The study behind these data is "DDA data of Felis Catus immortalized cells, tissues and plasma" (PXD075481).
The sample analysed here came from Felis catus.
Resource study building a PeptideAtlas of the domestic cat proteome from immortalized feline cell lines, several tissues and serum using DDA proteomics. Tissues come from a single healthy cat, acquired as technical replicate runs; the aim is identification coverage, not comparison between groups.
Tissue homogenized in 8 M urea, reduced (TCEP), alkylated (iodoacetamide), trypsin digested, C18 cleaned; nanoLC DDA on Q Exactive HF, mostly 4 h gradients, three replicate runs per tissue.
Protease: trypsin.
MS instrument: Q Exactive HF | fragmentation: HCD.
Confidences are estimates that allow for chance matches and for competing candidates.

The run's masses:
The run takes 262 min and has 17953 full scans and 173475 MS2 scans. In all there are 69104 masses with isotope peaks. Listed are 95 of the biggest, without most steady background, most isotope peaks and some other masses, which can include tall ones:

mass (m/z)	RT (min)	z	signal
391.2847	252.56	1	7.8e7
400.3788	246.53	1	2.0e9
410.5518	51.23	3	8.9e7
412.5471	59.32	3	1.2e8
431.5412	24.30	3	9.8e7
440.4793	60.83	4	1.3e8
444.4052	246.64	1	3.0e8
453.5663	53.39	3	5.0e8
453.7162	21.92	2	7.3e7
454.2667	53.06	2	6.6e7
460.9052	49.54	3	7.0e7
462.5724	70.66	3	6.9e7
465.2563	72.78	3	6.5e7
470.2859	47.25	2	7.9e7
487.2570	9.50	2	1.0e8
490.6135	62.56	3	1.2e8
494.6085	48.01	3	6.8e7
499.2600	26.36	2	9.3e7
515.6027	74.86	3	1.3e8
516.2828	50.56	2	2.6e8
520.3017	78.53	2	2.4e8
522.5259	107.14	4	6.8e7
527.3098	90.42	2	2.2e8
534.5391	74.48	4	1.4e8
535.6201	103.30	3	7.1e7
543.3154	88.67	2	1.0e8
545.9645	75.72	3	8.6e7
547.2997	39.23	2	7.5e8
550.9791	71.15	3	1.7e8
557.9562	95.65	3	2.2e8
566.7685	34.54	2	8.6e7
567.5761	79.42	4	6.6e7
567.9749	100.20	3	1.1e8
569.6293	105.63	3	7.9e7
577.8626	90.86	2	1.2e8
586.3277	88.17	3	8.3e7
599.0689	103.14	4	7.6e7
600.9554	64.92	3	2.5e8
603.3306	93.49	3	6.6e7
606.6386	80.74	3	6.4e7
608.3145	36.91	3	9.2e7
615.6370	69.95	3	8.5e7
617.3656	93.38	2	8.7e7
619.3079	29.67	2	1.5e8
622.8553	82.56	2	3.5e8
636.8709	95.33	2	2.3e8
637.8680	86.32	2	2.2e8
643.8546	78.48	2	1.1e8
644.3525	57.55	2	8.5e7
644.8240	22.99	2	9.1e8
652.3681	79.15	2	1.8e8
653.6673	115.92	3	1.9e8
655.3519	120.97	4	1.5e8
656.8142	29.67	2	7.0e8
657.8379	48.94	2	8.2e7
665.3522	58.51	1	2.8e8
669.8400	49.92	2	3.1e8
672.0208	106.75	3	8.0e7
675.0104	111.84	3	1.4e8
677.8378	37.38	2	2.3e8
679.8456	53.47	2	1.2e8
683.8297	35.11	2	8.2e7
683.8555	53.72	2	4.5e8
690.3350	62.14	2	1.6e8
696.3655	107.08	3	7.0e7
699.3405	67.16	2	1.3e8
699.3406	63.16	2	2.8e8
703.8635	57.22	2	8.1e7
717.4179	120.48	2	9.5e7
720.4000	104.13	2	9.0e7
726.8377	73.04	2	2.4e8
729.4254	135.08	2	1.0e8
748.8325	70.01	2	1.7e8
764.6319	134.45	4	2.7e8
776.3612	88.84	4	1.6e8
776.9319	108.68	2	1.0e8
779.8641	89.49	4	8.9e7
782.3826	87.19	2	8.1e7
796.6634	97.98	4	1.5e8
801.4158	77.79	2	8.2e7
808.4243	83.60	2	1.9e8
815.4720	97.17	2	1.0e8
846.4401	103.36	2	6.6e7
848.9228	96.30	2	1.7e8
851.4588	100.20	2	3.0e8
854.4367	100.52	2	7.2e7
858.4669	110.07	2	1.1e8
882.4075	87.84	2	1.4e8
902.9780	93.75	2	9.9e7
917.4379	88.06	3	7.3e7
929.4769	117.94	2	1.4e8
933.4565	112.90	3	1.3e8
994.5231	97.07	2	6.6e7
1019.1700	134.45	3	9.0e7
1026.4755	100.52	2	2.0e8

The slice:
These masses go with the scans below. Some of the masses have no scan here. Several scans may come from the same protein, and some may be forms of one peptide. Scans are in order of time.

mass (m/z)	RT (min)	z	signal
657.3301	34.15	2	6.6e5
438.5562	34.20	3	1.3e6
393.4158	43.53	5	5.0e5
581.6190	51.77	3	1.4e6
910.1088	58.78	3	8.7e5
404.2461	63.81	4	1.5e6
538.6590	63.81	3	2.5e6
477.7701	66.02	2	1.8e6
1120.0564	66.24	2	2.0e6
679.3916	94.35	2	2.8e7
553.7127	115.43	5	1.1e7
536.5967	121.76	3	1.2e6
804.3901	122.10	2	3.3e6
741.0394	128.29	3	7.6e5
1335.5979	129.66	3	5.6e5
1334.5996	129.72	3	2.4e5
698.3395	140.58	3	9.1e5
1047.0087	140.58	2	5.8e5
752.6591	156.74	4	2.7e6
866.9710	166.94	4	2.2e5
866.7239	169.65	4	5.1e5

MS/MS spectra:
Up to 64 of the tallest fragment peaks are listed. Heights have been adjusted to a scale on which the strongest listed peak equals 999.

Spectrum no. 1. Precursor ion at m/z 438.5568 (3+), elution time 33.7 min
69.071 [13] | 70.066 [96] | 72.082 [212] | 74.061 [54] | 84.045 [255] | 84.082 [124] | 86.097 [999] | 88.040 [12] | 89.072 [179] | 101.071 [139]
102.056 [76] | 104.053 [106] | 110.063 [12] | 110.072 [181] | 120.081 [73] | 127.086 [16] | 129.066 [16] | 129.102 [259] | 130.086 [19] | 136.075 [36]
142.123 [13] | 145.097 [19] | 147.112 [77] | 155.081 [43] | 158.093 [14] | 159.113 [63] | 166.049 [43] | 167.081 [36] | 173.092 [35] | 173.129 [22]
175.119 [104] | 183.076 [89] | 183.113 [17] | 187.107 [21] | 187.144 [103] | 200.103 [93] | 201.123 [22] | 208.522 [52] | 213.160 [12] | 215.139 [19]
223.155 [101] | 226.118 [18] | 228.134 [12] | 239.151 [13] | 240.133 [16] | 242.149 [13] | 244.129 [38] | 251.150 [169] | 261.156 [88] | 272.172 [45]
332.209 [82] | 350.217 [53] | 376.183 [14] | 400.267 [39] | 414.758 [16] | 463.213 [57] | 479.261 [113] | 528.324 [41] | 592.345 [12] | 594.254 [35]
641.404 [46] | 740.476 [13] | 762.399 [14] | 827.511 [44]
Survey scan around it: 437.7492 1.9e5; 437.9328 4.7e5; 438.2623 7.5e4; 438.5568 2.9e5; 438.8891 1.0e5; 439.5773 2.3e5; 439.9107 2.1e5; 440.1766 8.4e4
Fragment ions:
ion	m/z
Imm-V	72.082
y1 2+	74.061
Imm-E-H2O	84.045
Imm-K-NH3	84.082
Imm-L/I	86.097
Imm-D	88.040
Imm-Q	101.071
Imm-E	102.056
Imm-M	104.053
Imm-H	110.072
y1-H2O	129.102
y1-NH3	130.086
y1	147.112
int. LV	213.160
a2	223.155
b4 2+	240.133
int. LQ	242.149
y2-NH3	244.129
b2	251.150
y2	261.156
b3-H2O	332.209
b3	350.217
y3	376.183
y4	463.213
b4	479.261
b5	592.345
y5	594.254
Assignment: HLVELQMSDNK
Reliability: 0.99
Apparently also in the isolation window: AQATISVLQKPR (3+, m/z 437.93): y1 175.119, b2 200.103, y2 272.172, y3 400.267, y4 528.324, y6 740.476, y7 827.511

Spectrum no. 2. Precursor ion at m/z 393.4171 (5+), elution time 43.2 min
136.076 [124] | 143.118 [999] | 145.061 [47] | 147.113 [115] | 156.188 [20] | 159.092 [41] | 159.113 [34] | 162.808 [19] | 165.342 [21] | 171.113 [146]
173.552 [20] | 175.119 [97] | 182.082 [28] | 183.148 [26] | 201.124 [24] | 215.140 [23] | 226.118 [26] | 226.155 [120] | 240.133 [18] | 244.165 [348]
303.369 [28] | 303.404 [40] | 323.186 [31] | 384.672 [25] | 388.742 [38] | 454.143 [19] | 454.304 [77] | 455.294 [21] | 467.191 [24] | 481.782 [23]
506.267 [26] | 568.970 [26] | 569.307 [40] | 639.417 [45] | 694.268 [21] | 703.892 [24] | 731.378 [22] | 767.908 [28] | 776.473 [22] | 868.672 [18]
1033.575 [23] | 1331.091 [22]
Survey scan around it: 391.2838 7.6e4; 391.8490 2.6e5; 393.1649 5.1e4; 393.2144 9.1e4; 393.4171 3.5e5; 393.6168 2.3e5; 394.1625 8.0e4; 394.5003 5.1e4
Fragment ions:
ion	m/z
a2	143.118
int. SG	145.061
y1	147.113
Imm-W	159.092
b2	171.113
int. IS	201.124
y2-H2O	226.155
b3-H2O	240.133
y2	244.165
y7 2+	388.742
y4	454.304
y8 2+	481.782
y15 3+	568.970
y15 3+ iso1	569.307
y6	639.417
y13 2+	767.908
y7	776.473
y9	1033.575
Assignment: GISGIEDKEAWHGKPLPK selected as M+1
Reliability: 0.99

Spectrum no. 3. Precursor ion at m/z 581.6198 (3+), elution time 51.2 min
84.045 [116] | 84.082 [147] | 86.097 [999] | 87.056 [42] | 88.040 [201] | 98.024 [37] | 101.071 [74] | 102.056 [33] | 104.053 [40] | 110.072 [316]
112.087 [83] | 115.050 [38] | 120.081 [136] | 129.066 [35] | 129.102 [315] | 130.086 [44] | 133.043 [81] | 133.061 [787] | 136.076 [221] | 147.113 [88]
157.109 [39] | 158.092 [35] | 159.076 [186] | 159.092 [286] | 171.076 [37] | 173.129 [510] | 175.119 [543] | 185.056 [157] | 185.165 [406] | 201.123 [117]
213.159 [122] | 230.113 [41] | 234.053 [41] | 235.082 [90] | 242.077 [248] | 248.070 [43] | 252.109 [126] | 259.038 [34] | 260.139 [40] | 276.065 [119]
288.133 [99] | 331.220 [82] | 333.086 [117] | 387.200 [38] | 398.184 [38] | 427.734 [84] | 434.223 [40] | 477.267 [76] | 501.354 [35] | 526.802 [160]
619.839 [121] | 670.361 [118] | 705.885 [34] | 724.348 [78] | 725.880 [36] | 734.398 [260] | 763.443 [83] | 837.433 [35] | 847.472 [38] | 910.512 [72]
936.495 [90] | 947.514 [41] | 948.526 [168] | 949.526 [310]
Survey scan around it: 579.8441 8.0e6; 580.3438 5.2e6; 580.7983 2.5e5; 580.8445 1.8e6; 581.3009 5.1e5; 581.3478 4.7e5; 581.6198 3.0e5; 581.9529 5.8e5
Fragment ions:
ion	m/z
Imm-E-H2O	84.045
Imm-L/I	86.097
a1	88.040
int. GA-CO	101.071
Imm-E	102.056
Imm-H	110.072
Imm-R-NH3	112.087
int. GA	129.066
Imm-C(cam)	133.043
y1-H2O	157.109
y1-NH3	158.092
Imm-W	159.092
y1	175.119
int. VL-CO	185.165
int. VL	213.159
int. GAT	230.113
a2	248.070
int. TW-CO	260.139
b2	276.065
int. TW	288.133
y2	331.220
b3	333.086
int. TWV	387.200
y7 2+	427.734
y8 2+	477.267
y9 2+	526.802
y10 2+	619.839
y11 2+	670.361
y12 2+	705.885
y6-NH3	724.348
y13-NH3 2+	725.880
y13 2+	734.398
y7-NH3	837.433
y8-NH3	936.495
Assignment: DC[Carbamidomethyl]GATWVVLGHSERR
Reliability: 0.99

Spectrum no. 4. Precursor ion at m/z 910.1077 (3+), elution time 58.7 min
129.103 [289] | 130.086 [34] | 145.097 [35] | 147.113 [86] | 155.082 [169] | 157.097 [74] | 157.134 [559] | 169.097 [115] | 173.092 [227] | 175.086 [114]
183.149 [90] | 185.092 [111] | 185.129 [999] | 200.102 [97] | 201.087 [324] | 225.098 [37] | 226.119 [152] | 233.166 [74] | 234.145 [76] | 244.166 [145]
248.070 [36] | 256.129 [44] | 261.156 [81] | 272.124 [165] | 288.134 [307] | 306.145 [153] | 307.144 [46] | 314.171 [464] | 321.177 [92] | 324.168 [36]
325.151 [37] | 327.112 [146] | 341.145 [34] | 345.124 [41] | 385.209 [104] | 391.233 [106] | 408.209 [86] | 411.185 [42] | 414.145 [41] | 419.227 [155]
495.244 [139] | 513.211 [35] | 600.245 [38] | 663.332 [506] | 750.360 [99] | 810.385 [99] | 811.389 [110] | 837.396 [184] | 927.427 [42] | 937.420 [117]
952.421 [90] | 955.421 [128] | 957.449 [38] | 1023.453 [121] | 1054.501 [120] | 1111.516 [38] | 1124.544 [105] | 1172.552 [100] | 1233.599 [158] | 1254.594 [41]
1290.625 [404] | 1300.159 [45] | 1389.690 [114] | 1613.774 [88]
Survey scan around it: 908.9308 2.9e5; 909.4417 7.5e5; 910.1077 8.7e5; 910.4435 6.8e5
Fragment ions:
ion	m/z
y1-H2O	129.103
y1-NH3	130.086
y1	147.113
int. GP	155.082
int. VG	157.097
a2	157.134
int. AP	169.097
int. AE-CO	173.092
int. PS	185.092
b2	185.129
int. AE	201.087
int. SH	225.098
y2	234.145
int. SC[Carbamidomethyl]	248.070
int. APS	256.129
int. AEA	272.124
b3	314.171
y3	321.177
int. SHV	324.168
int. PSC[Carbamidomethyl]-H2O	327.112
int. PSC[Carbamidomethyl]	345.124
b4	385.209
y4	408.209
y5	495.244
y7	663.332
y8	750.360
y9	837.396
y10	952.421
y11	1023.453
y24 2+	1172.552
y13	1233.599
y14	1290.625
y15	1389.690
y17	1613.774
Assignment: LAEAPSC[Carbamidomethyl]SVSISHVGPIADSSPASSSSK
Reliability: 0.99

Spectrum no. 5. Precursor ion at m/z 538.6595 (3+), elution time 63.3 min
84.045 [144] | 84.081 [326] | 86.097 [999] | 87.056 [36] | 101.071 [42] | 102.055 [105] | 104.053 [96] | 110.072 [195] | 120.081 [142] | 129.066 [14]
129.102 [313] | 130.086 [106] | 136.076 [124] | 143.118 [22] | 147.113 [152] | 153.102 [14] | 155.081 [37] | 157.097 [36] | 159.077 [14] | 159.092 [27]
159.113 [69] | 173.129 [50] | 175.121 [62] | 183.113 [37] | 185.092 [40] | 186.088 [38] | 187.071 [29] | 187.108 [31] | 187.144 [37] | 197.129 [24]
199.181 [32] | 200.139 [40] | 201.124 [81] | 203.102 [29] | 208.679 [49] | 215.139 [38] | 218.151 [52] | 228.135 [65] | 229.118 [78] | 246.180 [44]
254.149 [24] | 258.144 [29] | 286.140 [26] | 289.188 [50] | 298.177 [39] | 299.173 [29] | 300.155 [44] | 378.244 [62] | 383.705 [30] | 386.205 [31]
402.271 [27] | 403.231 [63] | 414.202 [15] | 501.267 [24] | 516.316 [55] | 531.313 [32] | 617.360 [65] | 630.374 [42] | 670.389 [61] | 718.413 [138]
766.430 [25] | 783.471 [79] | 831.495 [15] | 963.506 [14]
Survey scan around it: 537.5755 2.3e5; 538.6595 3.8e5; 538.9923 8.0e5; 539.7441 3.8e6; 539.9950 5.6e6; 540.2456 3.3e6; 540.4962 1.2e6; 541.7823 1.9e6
Fragment ions:
ion	m/z
Imm-E-H2O	84.045
Imm-K-NH3	84.081
Imm-L/I	86.097
Imm-N	87.056
Imm-E	102.055
b2 2+	129.102
y1-NH3	130.086
y1	147.113
int. GE-CO	159.077
int. TT-H2O	185.092
int. NA	186.088
int. GE	187.071
int. IT-CO	187.144
int. IT-H2O	197.129
y2-H2O	200.139
y2-NH3	201.124
int. TT	203.102
int. IT	215.139
y2	218.151
int. NL	228.135
y3	289.188
int. LNA	299.173
int. LGE	300.155
y4-NH3	386.205
y4	403.231
int. NLGE	414.202
y5	516.316
y6	617.360
b6	670.389
y7	718.413
b7	783.471
y8	831.495
Assignment: KKNLGELITTLNAAK
Reliability: 0.99

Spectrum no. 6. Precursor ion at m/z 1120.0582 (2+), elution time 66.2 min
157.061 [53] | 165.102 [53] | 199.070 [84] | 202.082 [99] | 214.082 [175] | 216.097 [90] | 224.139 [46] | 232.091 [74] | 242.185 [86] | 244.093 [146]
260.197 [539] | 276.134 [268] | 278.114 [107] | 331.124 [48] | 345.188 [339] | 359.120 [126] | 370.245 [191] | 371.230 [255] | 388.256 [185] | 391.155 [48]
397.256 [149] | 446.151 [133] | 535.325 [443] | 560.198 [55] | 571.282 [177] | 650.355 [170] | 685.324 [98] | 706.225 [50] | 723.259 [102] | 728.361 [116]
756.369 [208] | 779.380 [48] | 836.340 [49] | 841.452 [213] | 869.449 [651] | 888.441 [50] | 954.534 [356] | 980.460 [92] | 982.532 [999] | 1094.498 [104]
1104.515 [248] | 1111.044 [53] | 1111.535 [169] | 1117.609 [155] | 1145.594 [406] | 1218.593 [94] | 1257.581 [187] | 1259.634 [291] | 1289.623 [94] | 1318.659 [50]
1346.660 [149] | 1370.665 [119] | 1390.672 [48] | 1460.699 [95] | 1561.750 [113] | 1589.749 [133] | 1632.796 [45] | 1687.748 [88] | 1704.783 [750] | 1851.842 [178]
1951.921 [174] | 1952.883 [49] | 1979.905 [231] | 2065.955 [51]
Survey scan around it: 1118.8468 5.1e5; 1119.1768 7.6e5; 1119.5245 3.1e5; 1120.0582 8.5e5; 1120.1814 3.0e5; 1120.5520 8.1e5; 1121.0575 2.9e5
Fragment ions:
ion	m/z
int. NS	202.082
int. EN-CO	216.097
y2-H2O	242.185
int. EN	244.093
y2	260.197
int. FQ	276.134
int. YN	278.114
int. SNE	331.124
b3	345.188
int. NED	359.120
y3-H2O	370.245
y3-NH3	371.230
y3	388.256
int. SNED	446.151
y4	535.325
b5	571.282
y5	650.355
b6	685.324
b7	756.369
y6	779.380
a8	841.452
b8	869.449
a9	954.534
y8	980.460
b9	982.532
y9	1094.498
precursor-H2O 2+	1111.044
precursor-NH3 2+	1111.535
b10	1145.594
y10	1257.581
b11	1259.634
b12	1346.660
y11	1370.665
b13	1460.699
a14	1561.750
b14	1589.749
b15-NH3	1687.748
b15	1704.783
b16	1851.842
a17	1951.921
b17	1979.905
Assignment: TSRPENAIIYNSNEDFQIK
Reliability: 0.99

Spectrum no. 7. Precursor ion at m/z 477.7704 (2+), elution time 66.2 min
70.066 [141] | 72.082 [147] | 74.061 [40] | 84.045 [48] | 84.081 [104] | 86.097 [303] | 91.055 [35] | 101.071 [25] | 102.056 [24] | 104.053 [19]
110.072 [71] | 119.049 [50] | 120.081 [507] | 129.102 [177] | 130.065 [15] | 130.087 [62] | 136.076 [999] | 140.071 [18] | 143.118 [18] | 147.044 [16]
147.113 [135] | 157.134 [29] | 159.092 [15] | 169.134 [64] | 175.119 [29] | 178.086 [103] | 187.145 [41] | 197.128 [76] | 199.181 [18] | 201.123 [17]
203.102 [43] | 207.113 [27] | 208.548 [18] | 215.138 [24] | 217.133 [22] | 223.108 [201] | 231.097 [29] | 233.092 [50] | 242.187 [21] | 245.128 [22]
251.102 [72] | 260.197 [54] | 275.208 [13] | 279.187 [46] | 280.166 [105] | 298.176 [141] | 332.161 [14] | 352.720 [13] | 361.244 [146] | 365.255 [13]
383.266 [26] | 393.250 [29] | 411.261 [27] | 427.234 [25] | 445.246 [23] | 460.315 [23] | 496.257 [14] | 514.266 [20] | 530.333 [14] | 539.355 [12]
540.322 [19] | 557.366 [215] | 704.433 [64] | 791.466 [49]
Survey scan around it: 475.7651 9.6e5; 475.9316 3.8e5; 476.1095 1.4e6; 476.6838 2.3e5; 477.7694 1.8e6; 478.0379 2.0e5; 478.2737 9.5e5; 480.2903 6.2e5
Fragment ions:
ion	m/z
Imm-P	70.066
Imm-K-NH3	84.081
Imm-L/I	86.097
Imm-F	120.081
y1-H2O	129.102
y1-NH3	130.087
Imm-Y	136.076
y1	147.113
int. SL	201.123
int. FP-CO	217.133
a2	223.108
b2-H2O	233.092
y2-H2O	242.187
int. FP	245.128
b2	251.102
y2	260.197
y5 2+	279.187
int. PSL-H2O	280.166
int. PSL	298.176
int. SFP	332.161
y6 2+	352.720
int. PSLL	411.261
int. FPSL	445.246
y4	460.315
y5-H2O	539.355
y5	557.366
y6	704.433
y7	791.466
Assignment: YSFPSLLK
Reliability: 0.60
Also possible: YSPFSLLK, probability 0.15
These differ by one swap of neighbours.

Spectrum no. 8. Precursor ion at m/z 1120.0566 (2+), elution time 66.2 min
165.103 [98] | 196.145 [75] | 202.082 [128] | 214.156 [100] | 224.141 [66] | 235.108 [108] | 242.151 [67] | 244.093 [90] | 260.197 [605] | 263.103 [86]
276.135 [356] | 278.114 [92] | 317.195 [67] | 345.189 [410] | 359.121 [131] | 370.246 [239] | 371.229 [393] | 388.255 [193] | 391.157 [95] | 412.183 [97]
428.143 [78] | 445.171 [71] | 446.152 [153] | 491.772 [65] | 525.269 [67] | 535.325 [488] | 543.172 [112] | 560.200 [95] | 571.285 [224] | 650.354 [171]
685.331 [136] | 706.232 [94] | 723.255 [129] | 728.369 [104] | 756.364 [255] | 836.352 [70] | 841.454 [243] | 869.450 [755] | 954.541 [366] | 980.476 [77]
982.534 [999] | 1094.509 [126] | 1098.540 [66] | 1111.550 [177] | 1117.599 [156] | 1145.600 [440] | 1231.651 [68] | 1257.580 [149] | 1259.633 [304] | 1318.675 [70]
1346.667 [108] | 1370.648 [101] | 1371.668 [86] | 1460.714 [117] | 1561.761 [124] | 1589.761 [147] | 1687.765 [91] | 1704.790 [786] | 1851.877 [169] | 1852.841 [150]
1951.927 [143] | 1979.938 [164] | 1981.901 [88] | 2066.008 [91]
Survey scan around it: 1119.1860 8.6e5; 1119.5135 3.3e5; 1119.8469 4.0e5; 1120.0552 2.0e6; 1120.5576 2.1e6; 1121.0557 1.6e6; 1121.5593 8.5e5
The same precursor as scan 6 and at about the same time. The peaks in common include that scan's y2, y3, y4, y5, y8, y9, y10 and y11.
Fragment ions:
ion	m/z
int. NS	202.082
int. QI-CO	214.156
int. DF-CO	235.108
int. QI	242.151
int. EN	244.093
y2	260.197
int. DF	263.103
int. FQ	276.135
int. YN	278.114
a3	317.195
b3	345.189
int. NED	359.121
y3-H2O	370.246
y3-NH3	371.229
y3	388.255
int. PENA	412.183
int. NSNE	445.171
int. SNED	446.152
b9 2+	491.772
int. PENAI	525.269
y4	535.325
b5	571.285
y5	650.354
b6	685.331
a7	728.369
b7	756.364
a8	841.454
b8	869.450
a9	954.541
y8	980.476
b9	982.534
y9	1094.509
precursor-NH3 2+	1111.550
a10	1117.599
b10	1145.600
a11	1231.651
y10	1257.580
b11	1259.633
a12	1318.675
b12	1346.667
y11	1370.648
b13	1460.714
a14	1561.761
b14	1589.761
b15-NH3	1687.765
b15	1704.790
b16	1851.877
a17	1951.927
b17	1979.938
Assignment: TSRPENAIIYNSNEDFQIK
Reliability: 0.99

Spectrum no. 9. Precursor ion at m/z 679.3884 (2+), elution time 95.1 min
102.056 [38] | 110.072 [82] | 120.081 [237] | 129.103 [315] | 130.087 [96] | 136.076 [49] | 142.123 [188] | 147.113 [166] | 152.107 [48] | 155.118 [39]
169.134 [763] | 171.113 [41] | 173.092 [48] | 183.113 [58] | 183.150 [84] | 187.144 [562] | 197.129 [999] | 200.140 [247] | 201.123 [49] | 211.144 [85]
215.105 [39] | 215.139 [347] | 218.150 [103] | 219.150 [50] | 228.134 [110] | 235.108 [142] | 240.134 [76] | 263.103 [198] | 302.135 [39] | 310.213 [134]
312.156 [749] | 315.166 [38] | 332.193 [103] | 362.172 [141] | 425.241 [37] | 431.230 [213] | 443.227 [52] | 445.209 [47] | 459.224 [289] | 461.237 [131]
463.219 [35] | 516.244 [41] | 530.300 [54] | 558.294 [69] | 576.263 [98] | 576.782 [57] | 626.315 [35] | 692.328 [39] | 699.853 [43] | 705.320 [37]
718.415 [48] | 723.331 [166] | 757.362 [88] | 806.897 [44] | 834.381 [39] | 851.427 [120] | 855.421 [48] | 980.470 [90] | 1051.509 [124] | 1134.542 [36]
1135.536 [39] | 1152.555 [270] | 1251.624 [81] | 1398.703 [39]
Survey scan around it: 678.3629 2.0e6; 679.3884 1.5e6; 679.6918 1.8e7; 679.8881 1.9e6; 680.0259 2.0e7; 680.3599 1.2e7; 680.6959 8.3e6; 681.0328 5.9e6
Against scan 5, this peptide measures about 256.19 Da lighter. Shared peaks include scan 5's y1, y2 and y7.
Fragment ions:
ion	m/z
Imm-E	102.056
y1-H2O	129.103
y1-NH3	130.087
y1	147.113
a2	200.140
y2-NH3	201.123
y2	218.150
b2	228.134
y7	718.415
Assignment: NLGELITTLNAAK
Reliability: 0.85
Apparently also in the isolation window: ITLPVDFVTAEKFDENAK (3+, m/z 679.69): b2 215.139, y3 332.193, y4 461.237, y5 576.263, y6 723.331, y7 851.427, y8 980.470, y9 1051.509, y10 1152.555, y11 1251.624

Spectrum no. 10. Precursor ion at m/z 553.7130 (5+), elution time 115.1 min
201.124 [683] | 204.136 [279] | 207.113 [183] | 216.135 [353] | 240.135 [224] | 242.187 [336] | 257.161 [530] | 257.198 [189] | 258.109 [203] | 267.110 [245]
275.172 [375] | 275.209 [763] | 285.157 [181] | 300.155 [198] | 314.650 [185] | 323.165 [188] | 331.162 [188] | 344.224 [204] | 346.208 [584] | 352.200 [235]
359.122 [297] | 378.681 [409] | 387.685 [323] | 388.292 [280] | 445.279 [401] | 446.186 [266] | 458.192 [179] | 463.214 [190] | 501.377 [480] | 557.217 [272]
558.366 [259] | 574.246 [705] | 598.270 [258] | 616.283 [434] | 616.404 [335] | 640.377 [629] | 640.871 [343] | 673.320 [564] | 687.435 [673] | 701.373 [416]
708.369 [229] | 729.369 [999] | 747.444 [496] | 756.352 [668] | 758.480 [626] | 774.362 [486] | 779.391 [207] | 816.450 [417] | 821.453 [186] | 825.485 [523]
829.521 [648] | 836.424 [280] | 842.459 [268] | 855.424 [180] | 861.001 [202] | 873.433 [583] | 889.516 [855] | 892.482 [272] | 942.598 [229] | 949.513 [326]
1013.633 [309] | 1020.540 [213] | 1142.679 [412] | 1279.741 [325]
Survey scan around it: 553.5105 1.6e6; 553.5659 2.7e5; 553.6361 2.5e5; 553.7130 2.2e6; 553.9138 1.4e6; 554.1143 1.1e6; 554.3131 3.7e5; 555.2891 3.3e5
Fragment ions:
ion	m/z
int. VT	201.124
b2	216.135
int. LK	242.187
y2-H2O	257.198
int. AAD	258.109
int. HE	267.110
y2	275.209
int. GAGV	285.157
int. ADL	300.155
b3	331.162
y6 2+	344.224
int. TLH	352.200
int. DDQ	359.122
b7-H2O 2+	378.681
b7 2+	387.685
y3	388.292
b4	446.186
int. DDQV	458.192
y4	501.377
b5-NH3	557.217
b5	574.246
y5	616.404
y12 2+	640.377
b6	673.320
y6	687.435
y14 2+	747.444
b7-H2O	756.352
y7	758.480
b7	774.362
y16 2+	825.485
y8	829.521
b8-H2O	855.424
y17 2+	861.001
b8	873.433
y18 2+	889.516
y9	942.598
y10	1013.633
y11	1142.679
y12	1279.741
Assignment: SKDDQVTVIGAGVTLHEALAAADLLKK selected as M+1
Reliability: 0.99

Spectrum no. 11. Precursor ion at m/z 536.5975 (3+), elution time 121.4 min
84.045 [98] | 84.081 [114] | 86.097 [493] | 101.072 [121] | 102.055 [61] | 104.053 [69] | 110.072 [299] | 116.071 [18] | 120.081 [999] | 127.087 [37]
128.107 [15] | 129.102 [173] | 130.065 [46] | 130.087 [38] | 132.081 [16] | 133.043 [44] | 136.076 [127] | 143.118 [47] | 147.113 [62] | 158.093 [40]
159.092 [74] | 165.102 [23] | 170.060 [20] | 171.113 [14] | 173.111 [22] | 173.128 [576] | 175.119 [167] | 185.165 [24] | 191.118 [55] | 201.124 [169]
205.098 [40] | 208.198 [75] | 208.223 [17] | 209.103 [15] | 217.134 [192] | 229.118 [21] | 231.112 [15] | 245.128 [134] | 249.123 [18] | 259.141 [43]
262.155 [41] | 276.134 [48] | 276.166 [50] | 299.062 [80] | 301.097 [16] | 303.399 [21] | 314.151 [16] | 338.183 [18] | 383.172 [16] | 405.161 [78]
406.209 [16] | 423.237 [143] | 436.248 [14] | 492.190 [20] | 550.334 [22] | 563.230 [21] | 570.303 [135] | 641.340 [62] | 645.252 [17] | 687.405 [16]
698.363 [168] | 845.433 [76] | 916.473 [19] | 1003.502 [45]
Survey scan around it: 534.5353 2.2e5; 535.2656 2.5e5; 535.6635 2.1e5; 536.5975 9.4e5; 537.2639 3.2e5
Fragment ions:
ion	m/z
Imm-F	120.081
Imm-C(cam)	133.043
y1-NH3	158.093
a2	173.128
y1	175.119
b2	201.124
int. FG	205.098
int. PF-CO	217.134
int. FT-H2O	231.112
int. PF	245.128
int. FT	249.123
y2-NH3	259.141
int. AFG	276.134
y2	276.166
int. PFC[Carbamidomethyl]	405.161
y3-NH3	406.209
y3	423.237
int. PFC[Carbamidomethyl]S	492.190
int. PFC[Carbamidomethyl]SA	563.230
y4	570.303
y5	641.340
y6	698.363
y7	845.433
y8	916.473
y9	1003.502
Assignment: TVPFC[Carbamidomethyl]SAFGAFFTR
Reliability: 0.99

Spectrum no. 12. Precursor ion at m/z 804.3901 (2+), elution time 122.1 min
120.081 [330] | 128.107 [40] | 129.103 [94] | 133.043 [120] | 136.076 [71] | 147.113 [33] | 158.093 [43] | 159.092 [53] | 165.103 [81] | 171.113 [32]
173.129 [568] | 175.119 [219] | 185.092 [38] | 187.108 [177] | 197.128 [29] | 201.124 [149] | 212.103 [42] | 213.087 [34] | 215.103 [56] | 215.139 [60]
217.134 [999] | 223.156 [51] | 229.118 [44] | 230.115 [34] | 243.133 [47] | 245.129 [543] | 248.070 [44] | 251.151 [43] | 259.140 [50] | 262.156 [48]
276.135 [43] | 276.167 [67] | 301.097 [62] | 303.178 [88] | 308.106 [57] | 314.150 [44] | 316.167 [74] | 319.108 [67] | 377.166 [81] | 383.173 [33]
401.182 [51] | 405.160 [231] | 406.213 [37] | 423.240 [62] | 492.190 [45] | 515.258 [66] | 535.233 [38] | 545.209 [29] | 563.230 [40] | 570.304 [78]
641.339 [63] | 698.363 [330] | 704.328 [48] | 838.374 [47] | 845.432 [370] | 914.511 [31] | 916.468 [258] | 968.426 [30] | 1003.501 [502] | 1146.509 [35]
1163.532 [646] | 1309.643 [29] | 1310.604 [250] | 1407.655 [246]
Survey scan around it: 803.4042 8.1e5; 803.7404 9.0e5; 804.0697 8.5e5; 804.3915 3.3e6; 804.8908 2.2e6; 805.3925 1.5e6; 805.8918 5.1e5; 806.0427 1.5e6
The same neutral mass as scan 11, in a different charge state. Shared peaks include scan 11's y2, y3, y4, y5, y6, y7, y8 and y9.
Fragment ions:
ion	m/z
Imm-F	120.081
Imm-C(cam)	133.043
y1-NH3	158.093
a2	173.129
y1	175.119
int. VP	197.128
b2	201.124
int. PF-CO	217.134
int. PF	245.129
int. C[Carbamidomethyl]S	248.070
y2-NH3	259.140
int. AFG	276.135
y2	276.167
int. C[Carbamidomethyl]SA-H2O	301.097
int. FC[Carbamidomethyl]	308.106
int. C[Carbamidomethyl]SA	319.108
int. PFC[Carbamidomethyl]	405.160
y3-NH3	406.213
y3	423.240
int. PFC[Carbamidomethyl]S	492.190
int. PFC[Carbamidomethyl]SA	563.230
y4	570.304
y5	641.339
y6	698.363
y12 2+	704.328
y7	845.432
y8	916.468
y9	1003.501
y10-NH3	1146.509
y10	1163.532
y11	1310.604
y12	1407.655
Assignment: TVPFC[Carbamidomethyl]SAFGAFFTR
Reliability: 0.99

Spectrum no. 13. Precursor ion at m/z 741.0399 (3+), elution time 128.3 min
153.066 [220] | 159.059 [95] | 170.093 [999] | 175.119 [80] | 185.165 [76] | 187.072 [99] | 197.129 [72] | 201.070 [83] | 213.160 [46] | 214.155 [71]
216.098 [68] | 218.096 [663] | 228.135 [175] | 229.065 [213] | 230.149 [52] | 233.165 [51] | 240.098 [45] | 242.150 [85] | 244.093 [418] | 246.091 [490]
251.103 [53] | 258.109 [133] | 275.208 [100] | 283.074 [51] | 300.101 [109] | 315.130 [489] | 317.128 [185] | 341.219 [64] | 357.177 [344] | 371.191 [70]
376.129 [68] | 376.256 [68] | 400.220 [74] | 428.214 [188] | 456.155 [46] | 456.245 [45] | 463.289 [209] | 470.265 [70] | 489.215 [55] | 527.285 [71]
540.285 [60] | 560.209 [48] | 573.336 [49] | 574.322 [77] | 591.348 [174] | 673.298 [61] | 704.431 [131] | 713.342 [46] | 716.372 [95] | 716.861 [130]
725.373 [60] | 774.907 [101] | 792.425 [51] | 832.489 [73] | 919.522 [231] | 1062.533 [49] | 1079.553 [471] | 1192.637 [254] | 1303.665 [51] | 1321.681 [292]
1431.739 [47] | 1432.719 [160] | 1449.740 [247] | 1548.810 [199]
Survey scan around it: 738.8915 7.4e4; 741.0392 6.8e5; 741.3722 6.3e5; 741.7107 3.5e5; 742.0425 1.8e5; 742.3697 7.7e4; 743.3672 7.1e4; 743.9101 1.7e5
Fragment ions:
ion	m/z
int. IV-CO	185.165
int. AD	187.072
int. IV	213.160
int. QI-CO	214.155
int. SQ	216.098
a2	218.096
int. VQ	228.135
b2-NH3	229.065
int. TK	230.149
int. QE-H2O	240.098
int. QI	242.150
int. DQ	244.093
b2	246.091
int. QE	258.109
y2	275.208
b3-NH3	300.101
int. ADQ	315.130
b3	317.128
int. QIV	341.219
int. DQI	357.177
int. QEI	371.191
int. C[Carbamidomethyl]SQ	376.129
y3	376.256
int. ADQI	428.214
int. DQIV	456.245
y4	463.289
int. IVQE	470.265
int. IC[Carbamidomethyl]SQ	489.215
y9 2+	540.285
b5	560.209
y5-H2O	573.336
y5-NH3	574.322
y5	591.348
b6	673.298
y6	704.431
y12-H2O 2+	716.372
y12-NH3 2+	716.861
y12 2+	725.373
y13 2+	774.907
y7	832.489
y8	919.522
y9-NH3	1062.533
y9	1079.553
y10	1192.637
y11-H2O	1303.665
y11	1321.681
y12-H2O	1431.739
y12-NH3	1432.719
y12	1449.740
y13	1548.810
Assignment: NMADQIVQEIC[Carbamidomethyl]SQIQSTKK
Reliability: 0.99

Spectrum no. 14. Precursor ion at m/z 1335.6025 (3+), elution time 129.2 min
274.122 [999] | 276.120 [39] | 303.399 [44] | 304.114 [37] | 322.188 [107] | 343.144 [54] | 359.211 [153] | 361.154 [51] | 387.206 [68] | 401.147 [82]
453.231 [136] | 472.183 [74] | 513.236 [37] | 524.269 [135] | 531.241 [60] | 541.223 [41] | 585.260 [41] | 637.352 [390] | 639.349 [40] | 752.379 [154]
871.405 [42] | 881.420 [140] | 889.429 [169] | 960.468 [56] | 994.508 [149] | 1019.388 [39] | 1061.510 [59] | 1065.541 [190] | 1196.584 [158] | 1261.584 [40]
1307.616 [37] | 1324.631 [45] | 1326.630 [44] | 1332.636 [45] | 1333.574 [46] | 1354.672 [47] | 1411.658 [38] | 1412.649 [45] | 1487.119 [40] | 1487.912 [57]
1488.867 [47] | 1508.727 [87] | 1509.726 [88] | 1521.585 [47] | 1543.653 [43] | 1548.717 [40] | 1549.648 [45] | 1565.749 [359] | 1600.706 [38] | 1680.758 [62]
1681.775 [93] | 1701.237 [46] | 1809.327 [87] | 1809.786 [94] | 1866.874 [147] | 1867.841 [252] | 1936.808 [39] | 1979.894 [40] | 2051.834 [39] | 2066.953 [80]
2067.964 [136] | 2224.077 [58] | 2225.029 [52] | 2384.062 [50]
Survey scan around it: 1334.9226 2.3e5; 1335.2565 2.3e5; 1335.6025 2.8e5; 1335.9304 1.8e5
Fragment ions:
ion	m/z
b3	274.122
int. SES	304.114
y2	322.188
a4	359.211
b4	387.206
y3	453.231
y4	524.269
b6-H2O	585.260
y5	637.352
y6	752.379
y7	881.420
y8	994.508
y9	1065.541
y10	1196.584
y11-NH3	1307.616
y11	1324.631
y12	1411.658
y12 iso1	1412.649
y13	1508.727
y13 iso1	1509.726
y28 2+	1543.653
y14-NH3	1548.717
y14	1565.749
y15	1680.758
y15 iso1	1681.775
y16	1809.786
b18	1936.808
y18	1979.894
y19	2066.953
y19 iso1	2067.964
Assignment: MAAISESNIN[Deamidated]FC[Carbamidomethyl]GSHC[Carbamidomethyl]GVSIGEDGPSQMALEDLAMFR selected as M+2
Reliability: 0.65
Also possible: MAAISESNINFC[Carbamidomethyl]GSHC[Carbamidomethyl]GVSIGEDGPSQMALEDLAMFR selected as M+3, probability 0.15; MAAISESN[Deamidated]INFC[Carbamidomethyl]GSHC[Carbamidomethyl]GVSIGEDGPSQMALEDLAMFR selected as M+2, probability 0.10
Either deamidation, or the instrument picked a heavier isotope.

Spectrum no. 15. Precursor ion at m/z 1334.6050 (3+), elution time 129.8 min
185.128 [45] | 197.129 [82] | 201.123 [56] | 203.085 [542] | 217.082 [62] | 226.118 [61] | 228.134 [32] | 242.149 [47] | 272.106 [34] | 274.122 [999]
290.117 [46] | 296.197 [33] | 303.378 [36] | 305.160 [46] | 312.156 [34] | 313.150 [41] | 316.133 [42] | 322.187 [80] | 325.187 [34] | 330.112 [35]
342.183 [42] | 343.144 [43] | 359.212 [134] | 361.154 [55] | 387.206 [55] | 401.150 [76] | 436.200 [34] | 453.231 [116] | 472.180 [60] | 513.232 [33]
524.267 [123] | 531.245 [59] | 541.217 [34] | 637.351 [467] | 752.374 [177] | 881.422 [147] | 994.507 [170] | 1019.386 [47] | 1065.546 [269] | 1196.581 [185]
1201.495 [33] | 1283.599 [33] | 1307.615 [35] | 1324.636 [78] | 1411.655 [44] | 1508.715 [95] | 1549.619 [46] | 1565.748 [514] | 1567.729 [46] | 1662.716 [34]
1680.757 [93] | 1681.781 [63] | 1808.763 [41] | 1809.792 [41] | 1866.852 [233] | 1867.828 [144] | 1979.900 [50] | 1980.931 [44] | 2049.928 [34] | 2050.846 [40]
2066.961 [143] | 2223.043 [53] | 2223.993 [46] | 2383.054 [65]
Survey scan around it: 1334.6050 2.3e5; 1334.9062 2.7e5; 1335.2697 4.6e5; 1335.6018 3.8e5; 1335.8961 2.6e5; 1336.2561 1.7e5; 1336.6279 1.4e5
Fragment ions:
ion	m/z
int. AI	185.128
int. IS	201.123
b2	203.085
int. SE	217.082
int. NI	228.134
b3	274.122
y2-NH3	305.160
int. PSQ	313.150
y2	322.187
a4	359.212
b4	387.206
y3-NH3	436.200
y3	453.231
y4	524.267
y5	637.351
y6	752.374
y7	881.422
y8	994.507
y9	1065.546
y10	1196.581
y11-NH3	1307.615
y11	1324.636
y12	1411.655
y13	1508.715
y14	1565.748
y15	1680.757
y16	1809.792
y17	1866.852
y18	1979.900
y19-NH3	2049.928
y19	2066.961
y21	2223.043
y22	2383.054
Assignment: MAAISESNINFC[Carbamidomethyl]GSHC[Carbamidomethyl]GVSIGEDGPSQMALEDLAMFR
Reliability: 0.99

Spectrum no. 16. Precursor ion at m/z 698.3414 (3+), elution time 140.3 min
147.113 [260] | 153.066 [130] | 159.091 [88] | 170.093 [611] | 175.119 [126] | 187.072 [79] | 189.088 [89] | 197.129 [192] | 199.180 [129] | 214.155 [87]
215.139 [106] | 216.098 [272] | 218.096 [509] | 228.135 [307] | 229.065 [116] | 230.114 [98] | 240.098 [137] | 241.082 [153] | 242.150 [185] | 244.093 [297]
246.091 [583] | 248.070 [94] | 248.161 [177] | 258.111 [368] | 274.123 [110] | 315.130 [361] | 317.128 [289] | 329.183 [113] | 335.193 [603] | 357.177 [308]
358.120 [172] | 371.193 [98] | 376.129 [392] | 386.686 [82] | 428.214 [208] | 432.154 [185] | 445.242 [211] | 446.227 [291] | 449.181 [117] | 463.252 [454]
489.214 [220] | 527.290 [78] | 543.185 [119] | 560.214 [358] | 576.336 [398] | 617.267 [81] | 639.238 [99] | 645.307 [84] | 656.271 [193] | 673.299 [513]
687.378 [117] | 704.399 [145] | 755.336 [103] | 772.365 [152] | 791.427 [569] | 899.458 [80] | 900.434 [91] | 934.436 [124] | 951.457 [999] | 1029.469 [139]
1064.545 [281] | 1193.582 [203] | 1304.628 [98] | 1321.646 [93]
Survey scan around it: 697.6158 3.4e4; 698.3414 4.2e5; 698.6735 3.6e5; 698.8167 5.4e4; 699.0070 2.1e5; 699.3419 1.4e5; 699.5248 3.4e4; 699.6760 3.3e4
Against scan 13, this peptide measures about 128.10 Da lighter. Shared peaks include scan 13's b2, b3, b5 and b6. Shifted by that mass: scan 13's y2 to 147.113 (y1 here), y3 to 248.161 (y2 here), y4 to 335.193 (y3 here), y5 to 463.252 (y4 here), y6 to 576.336 (y5 here).
Fragment ions:
ion	m/z
y1	147.113
int. AD	187.072
int. ST	189.088
int. QI-CO	214.155
int. SQ	216.098
a2	218.096
int. VQ	228.135
b2-NH3	229.065
int. QE-CO	230.114
int. QE-H2O	240.098
int. QI	242.150
int. DQ	244.093
b2	246.091
int. C[Carbamidomethyl]S	248.070
y2	248.161
int. QE	258.111
int. IC[Carbamidomethyl]	274.123
int. ADQ	315.130
b3	317.128
int. SQI	329.183
y3	335.193
int. DQI	357.177
int. C[Carbamidomethyl]SQ-H2O	358.120
int. QEI	371.193
int. C[Carbamidomethyl]SQ	376.129
int. ADQI	428.214
b4	432.154
y4-H2O	445.242
y4-NH3	446.227
y4	463.252
int. IC[Carbamidomethyl]SQ	489.214
b5-NH3	543.185
b5	560.214
y5	576.336
a6	645.307
b6-NH3	656.271
b6	673.299
y6	704.399
b7-NH3	755.336
b7	772.365
y7	791.427
b8	900.434
y8-NH3	934.436
y8	951.457
b9	1029.469
y9	1064.545
y10	1193.582
y11-NH3	1304.628
y11	1321.646
Assignment: NMADQIVQEIC[Carbamidomethyl]SQIQSTK
Reliability: 0.99

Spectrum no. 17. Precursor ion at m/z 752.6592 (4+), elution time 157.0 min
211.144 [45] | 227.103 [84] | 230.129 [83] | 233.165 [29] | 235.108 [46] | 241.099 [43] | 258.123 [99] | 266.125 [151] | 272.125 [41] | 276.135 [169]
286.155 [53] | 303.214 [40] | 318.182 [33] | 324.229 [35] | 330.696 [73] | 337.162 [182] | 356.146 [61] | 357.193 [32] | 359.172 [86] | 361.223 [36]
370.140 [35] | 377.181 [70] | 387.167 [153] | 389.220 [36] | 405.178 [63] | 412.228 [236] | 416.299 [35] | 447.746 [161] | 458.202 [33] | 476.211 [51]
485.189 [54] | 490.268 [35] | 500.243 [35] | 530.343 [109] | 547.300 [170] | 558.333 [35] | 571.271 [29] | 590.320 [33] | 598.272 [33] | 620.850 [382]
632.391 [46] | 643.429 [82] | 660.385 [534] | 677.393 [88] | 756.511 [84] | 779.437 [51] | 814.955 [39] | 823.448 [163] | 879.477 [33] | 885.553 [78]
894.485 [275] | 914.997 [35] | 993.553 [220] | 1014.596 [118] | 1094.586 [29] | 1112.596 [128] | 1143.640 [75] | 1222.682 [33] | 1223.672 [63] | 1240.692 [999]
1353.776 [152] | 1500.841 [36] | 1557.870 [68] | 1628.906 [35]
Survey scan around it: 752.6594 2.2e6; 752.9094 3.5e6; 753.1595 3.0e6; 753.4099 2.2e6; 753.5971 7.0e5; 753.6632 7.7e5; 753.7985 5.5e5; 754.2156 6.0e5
Fragment ions:
ion	m/z
int. PI	211.144
int. PE	227.103
int. WA-CO	230.129
int. YA	235.108
int. WA	258.123
b3	266.125
int. AEA	272.125
int. AGF	276.135
int. VW	286.155
y2	303.214
int. GFL	318.182
int. PIL	324.229
b7 2+	330.696
b4	337.162
int. PEE	356.146
int. AVW	357.193
int. WAE	387.167
int. AGFL	389.220
int. EAGF	405.178
b8 2+	412.228
y3	416.299
b9 2+	447.746
int. WAEA	458.202
int. PEEE	485.189
y4	530.343
b6	547.300
int. PILYA	558.333
b11 2+	590.320
int. PEEEL	598.272
y10 2+	620.850
a7	632.391
y5	643.429
b7	660.385
y11 2+	677.393
y6	756.511
y13 2+	779.437
y14 2+	814.955
b8	823.448
y15 2+	879.477
y7	885.553
b9	894.485
y16 2+	914.997
b10	993.553
y8	1014.596
y9	1143.640
y10-H2O	1222.682
y10-NH3	1223.672
y10	1240.692
y11	1353.776
y12	1500.841
y13	1557.870
y14	1628.906
Assignment: GHAAPILYAVWAEAGFLPEEELLNLRK
Reliability: 0.99

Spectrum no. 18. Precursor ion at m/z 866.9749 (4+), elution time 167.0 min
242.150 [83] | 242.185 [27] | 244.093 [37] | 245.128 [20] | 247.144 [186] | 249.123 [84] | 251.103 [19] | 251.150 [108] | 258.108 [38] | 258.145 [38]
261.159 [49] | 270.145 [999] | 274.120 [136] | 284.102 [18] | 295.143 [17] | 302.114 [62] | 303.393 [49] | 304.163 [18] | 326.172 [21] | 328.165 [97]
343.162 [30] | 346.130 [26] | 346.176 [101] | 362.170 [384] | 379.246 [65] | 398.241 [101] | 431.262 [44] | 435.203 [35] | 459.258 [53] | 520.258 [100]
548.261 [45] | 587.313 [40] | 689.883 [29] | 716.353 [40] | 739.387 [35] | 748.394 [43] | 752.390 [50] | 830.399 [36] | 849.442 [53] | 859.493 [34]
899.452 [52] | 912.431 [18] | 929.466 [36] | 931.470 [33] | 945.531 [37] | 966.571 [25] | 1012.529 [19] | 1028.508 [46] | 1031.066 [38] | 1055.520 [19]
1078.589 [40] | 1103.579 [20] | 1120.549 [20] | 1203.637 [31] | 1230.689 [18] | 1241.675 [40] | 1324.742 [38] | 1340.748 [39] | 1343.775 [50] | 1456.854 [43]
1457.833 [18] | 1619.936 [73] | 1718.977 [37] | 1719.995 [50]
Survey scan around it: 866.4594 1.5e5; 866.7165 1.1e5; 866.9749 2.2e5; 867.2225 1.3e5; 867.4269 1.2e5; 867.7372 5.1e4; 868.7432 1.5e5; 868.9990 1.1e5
Fragment ions:
ion	m/z
int. LQ	242.150
int. LK	242.185
int. EN	244.093
b2	247.144
int. TF	249.123
int. IH	251.150
int. QE	258.108
int. FL	261.159
y3	270.145
int. DW-CO	274.120
int. DW	302.114
int. PTF-H2O	328.165
int. ENV	343.162
int. PTF	346.176
b3	362.170
int. HLK	379.246
y4	398.241
int. PTFL	459.258
y13-NH3	1340.748
Assignment: FVDWPTFLQENVVYILAARPNSAAIHLKPPG selected as M+1
Reliability: 0.25
Also possible: FVDWPTFLQENVVYILAARPN[Deamidated]SAAIHLKPPG, probability 0.20
Either deamidation, or the instrument picked a heavier isotope.

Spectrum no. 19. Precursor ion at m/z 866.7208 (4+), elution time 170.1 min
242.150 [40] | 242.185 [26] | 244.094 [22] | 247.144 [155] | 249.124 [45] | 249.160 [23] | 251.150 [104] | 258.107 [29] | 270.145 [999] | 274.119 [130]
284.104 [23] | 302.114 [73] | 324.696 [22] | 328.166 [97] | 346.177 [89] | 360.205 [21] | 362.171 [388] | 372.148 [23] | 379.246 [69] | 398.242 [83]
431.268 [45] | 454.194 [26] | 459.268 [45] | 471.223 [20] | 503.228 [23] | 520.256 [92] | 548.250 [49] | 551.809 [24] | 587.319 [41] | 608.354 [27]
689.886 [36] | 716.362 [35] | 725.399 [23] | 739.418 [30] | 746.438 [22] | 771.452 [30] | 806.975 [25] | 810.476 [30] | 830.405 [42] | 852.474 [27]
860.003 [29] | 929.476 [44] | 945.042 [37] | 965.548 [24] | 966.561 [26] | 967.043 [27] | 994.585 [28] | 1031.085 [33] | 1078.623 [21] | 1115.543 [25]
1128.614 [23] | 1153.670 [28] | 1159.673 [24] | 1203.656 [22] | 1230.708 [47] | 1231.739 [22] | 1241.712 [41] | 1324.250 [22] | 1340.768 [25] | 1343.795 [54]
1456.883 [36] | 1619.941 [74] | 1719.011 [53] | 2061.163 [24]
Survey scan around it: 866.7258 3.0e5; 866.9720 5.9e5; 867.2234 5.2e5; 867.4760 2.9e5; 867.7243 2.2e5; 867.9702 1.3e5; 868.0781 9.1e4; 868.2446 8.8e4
Fragment ions:
ion	m/z
int. LQ	242.150
int. LK	242.185
int. EN	244.094
b2	247.144
int. TF	249.124
int. IH	251.150
int. QE	258.107
y3	270.145
int. DW-CO	274.119
int. DW	302.114
y6 2+	324.696
int. PTF-H2O	328.166
int. PTF	346.177
b3	362.171
int. HLK	379.246
y4	398.242
int. QENV	471.223
a4	520.256
b4	548.250
int. PTFLQ	587.319
int. PTFLQE	716.362
y16 2+	806.975
y18 2+	945.042
y19 2+	994.585
Assignment: FVDWPTFLQENVVYILAARPNSAAIHLKPPG
Reliability: 0.90

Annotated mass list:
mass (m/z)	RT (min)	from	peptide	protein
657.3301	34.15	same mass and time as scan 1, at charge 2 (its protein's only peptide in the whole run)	HLVELQMSDNK	RNH1 (rests on one peptide)
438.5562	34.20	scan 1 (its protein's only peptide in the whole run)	HLVELQMSDNK	RNH1 (rests on one peptide)
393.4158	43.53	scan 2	GISGIEDKEAWHGKPLPK selected as M+1	TKT
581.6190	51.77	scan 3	DC[Carbamidomethyl]GATWVVLGHSERR	USP5
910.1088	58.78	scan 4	LAEAPSC[Carbamidomethyl]SVSISHVGPIADSSPASSSSK	PHF24
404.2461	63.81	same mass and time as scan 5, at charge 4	KKNLGELITTLNAAK	USP5
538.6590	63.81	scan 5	KKNLGELITTLNAAK	USP5
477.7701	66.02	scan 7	YSFPSLLK (uncertain)	-
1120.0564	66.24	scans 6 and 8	TSRPENAIIYNSNEDFQIK	TKT
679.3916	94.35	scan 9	NLGELITTLNAAK	USP5
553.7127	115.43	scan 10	SKDDQVTVIGAGVTLHEALAAADLLKK selected as M+1	TKT
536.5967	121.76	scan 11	TVPFC[Carbamidomethyl]SAFGAFFTR	TKT
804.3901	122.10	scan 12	TVPFC[Carbamidomethyl]SAFGAFFTR	TKT
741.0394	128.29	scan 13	NMADQIVQEIC[Carbamidomethyl]SQIQSTKK	TKT
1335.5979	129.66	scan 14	MAAISESNIN[Deamidated]FC[Carbamidomethyl]GSHC[Carbamidomethyl]GVSIGEDGPSQMALEDLAMFR selected as M+2 (uncertain)	TKT
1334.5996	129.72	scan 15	MAAISESNINFC[Carbamidomethyl]GSHC[Carbamidomethyl]GVSIGEDGPSQMALEDLAMFR	TKT
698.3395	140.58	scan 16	NMADQIVQEIC[Carbamidomethyl]SQIQSTK	TKT
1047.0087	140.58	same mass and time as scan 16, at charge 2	NMADQIVQEIC[Carbamidomethyl]SQIQSTK	TKT
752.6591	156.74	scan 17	GHAAPILYAVWAEAGFLPEEELLNLRK	TKT
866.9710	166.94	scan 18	FVDWPTFLQENVVYILAARPNSAAIHLKPPG selected as M+1 (only a guess)	PHF24, if the peptide is right
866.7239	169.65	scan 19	FVDWPTFLQENVVYILAARPNSAAIHLKPPG	PHF24

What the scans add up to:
- Scans 2, 6, 8, 10, 11, 12, 13, 14, 15, 16 and 17: 8 peptides of Transketolase (TKT, A0ABI7YVR3). These scans cover residues 76-102, 310-346, 445-458, 465-501, 535-553 and 561-587 of its 686 residues.
- Scans 3, 5 and 9: 3 peptides of Triosephosphate isomerase (USP5, A0ABI7XRR2). These scans cover residues 860-874 and 927-941 of its 1090 residues.
- Scans 4 and 19: 2 peptides of KIAA1045 RING finger domain-containing protein (PHF24, A0ABI7XJB5). These scans cover residues 328-355 and 370-400 of its 400 residues. Scan 18 may belong here too.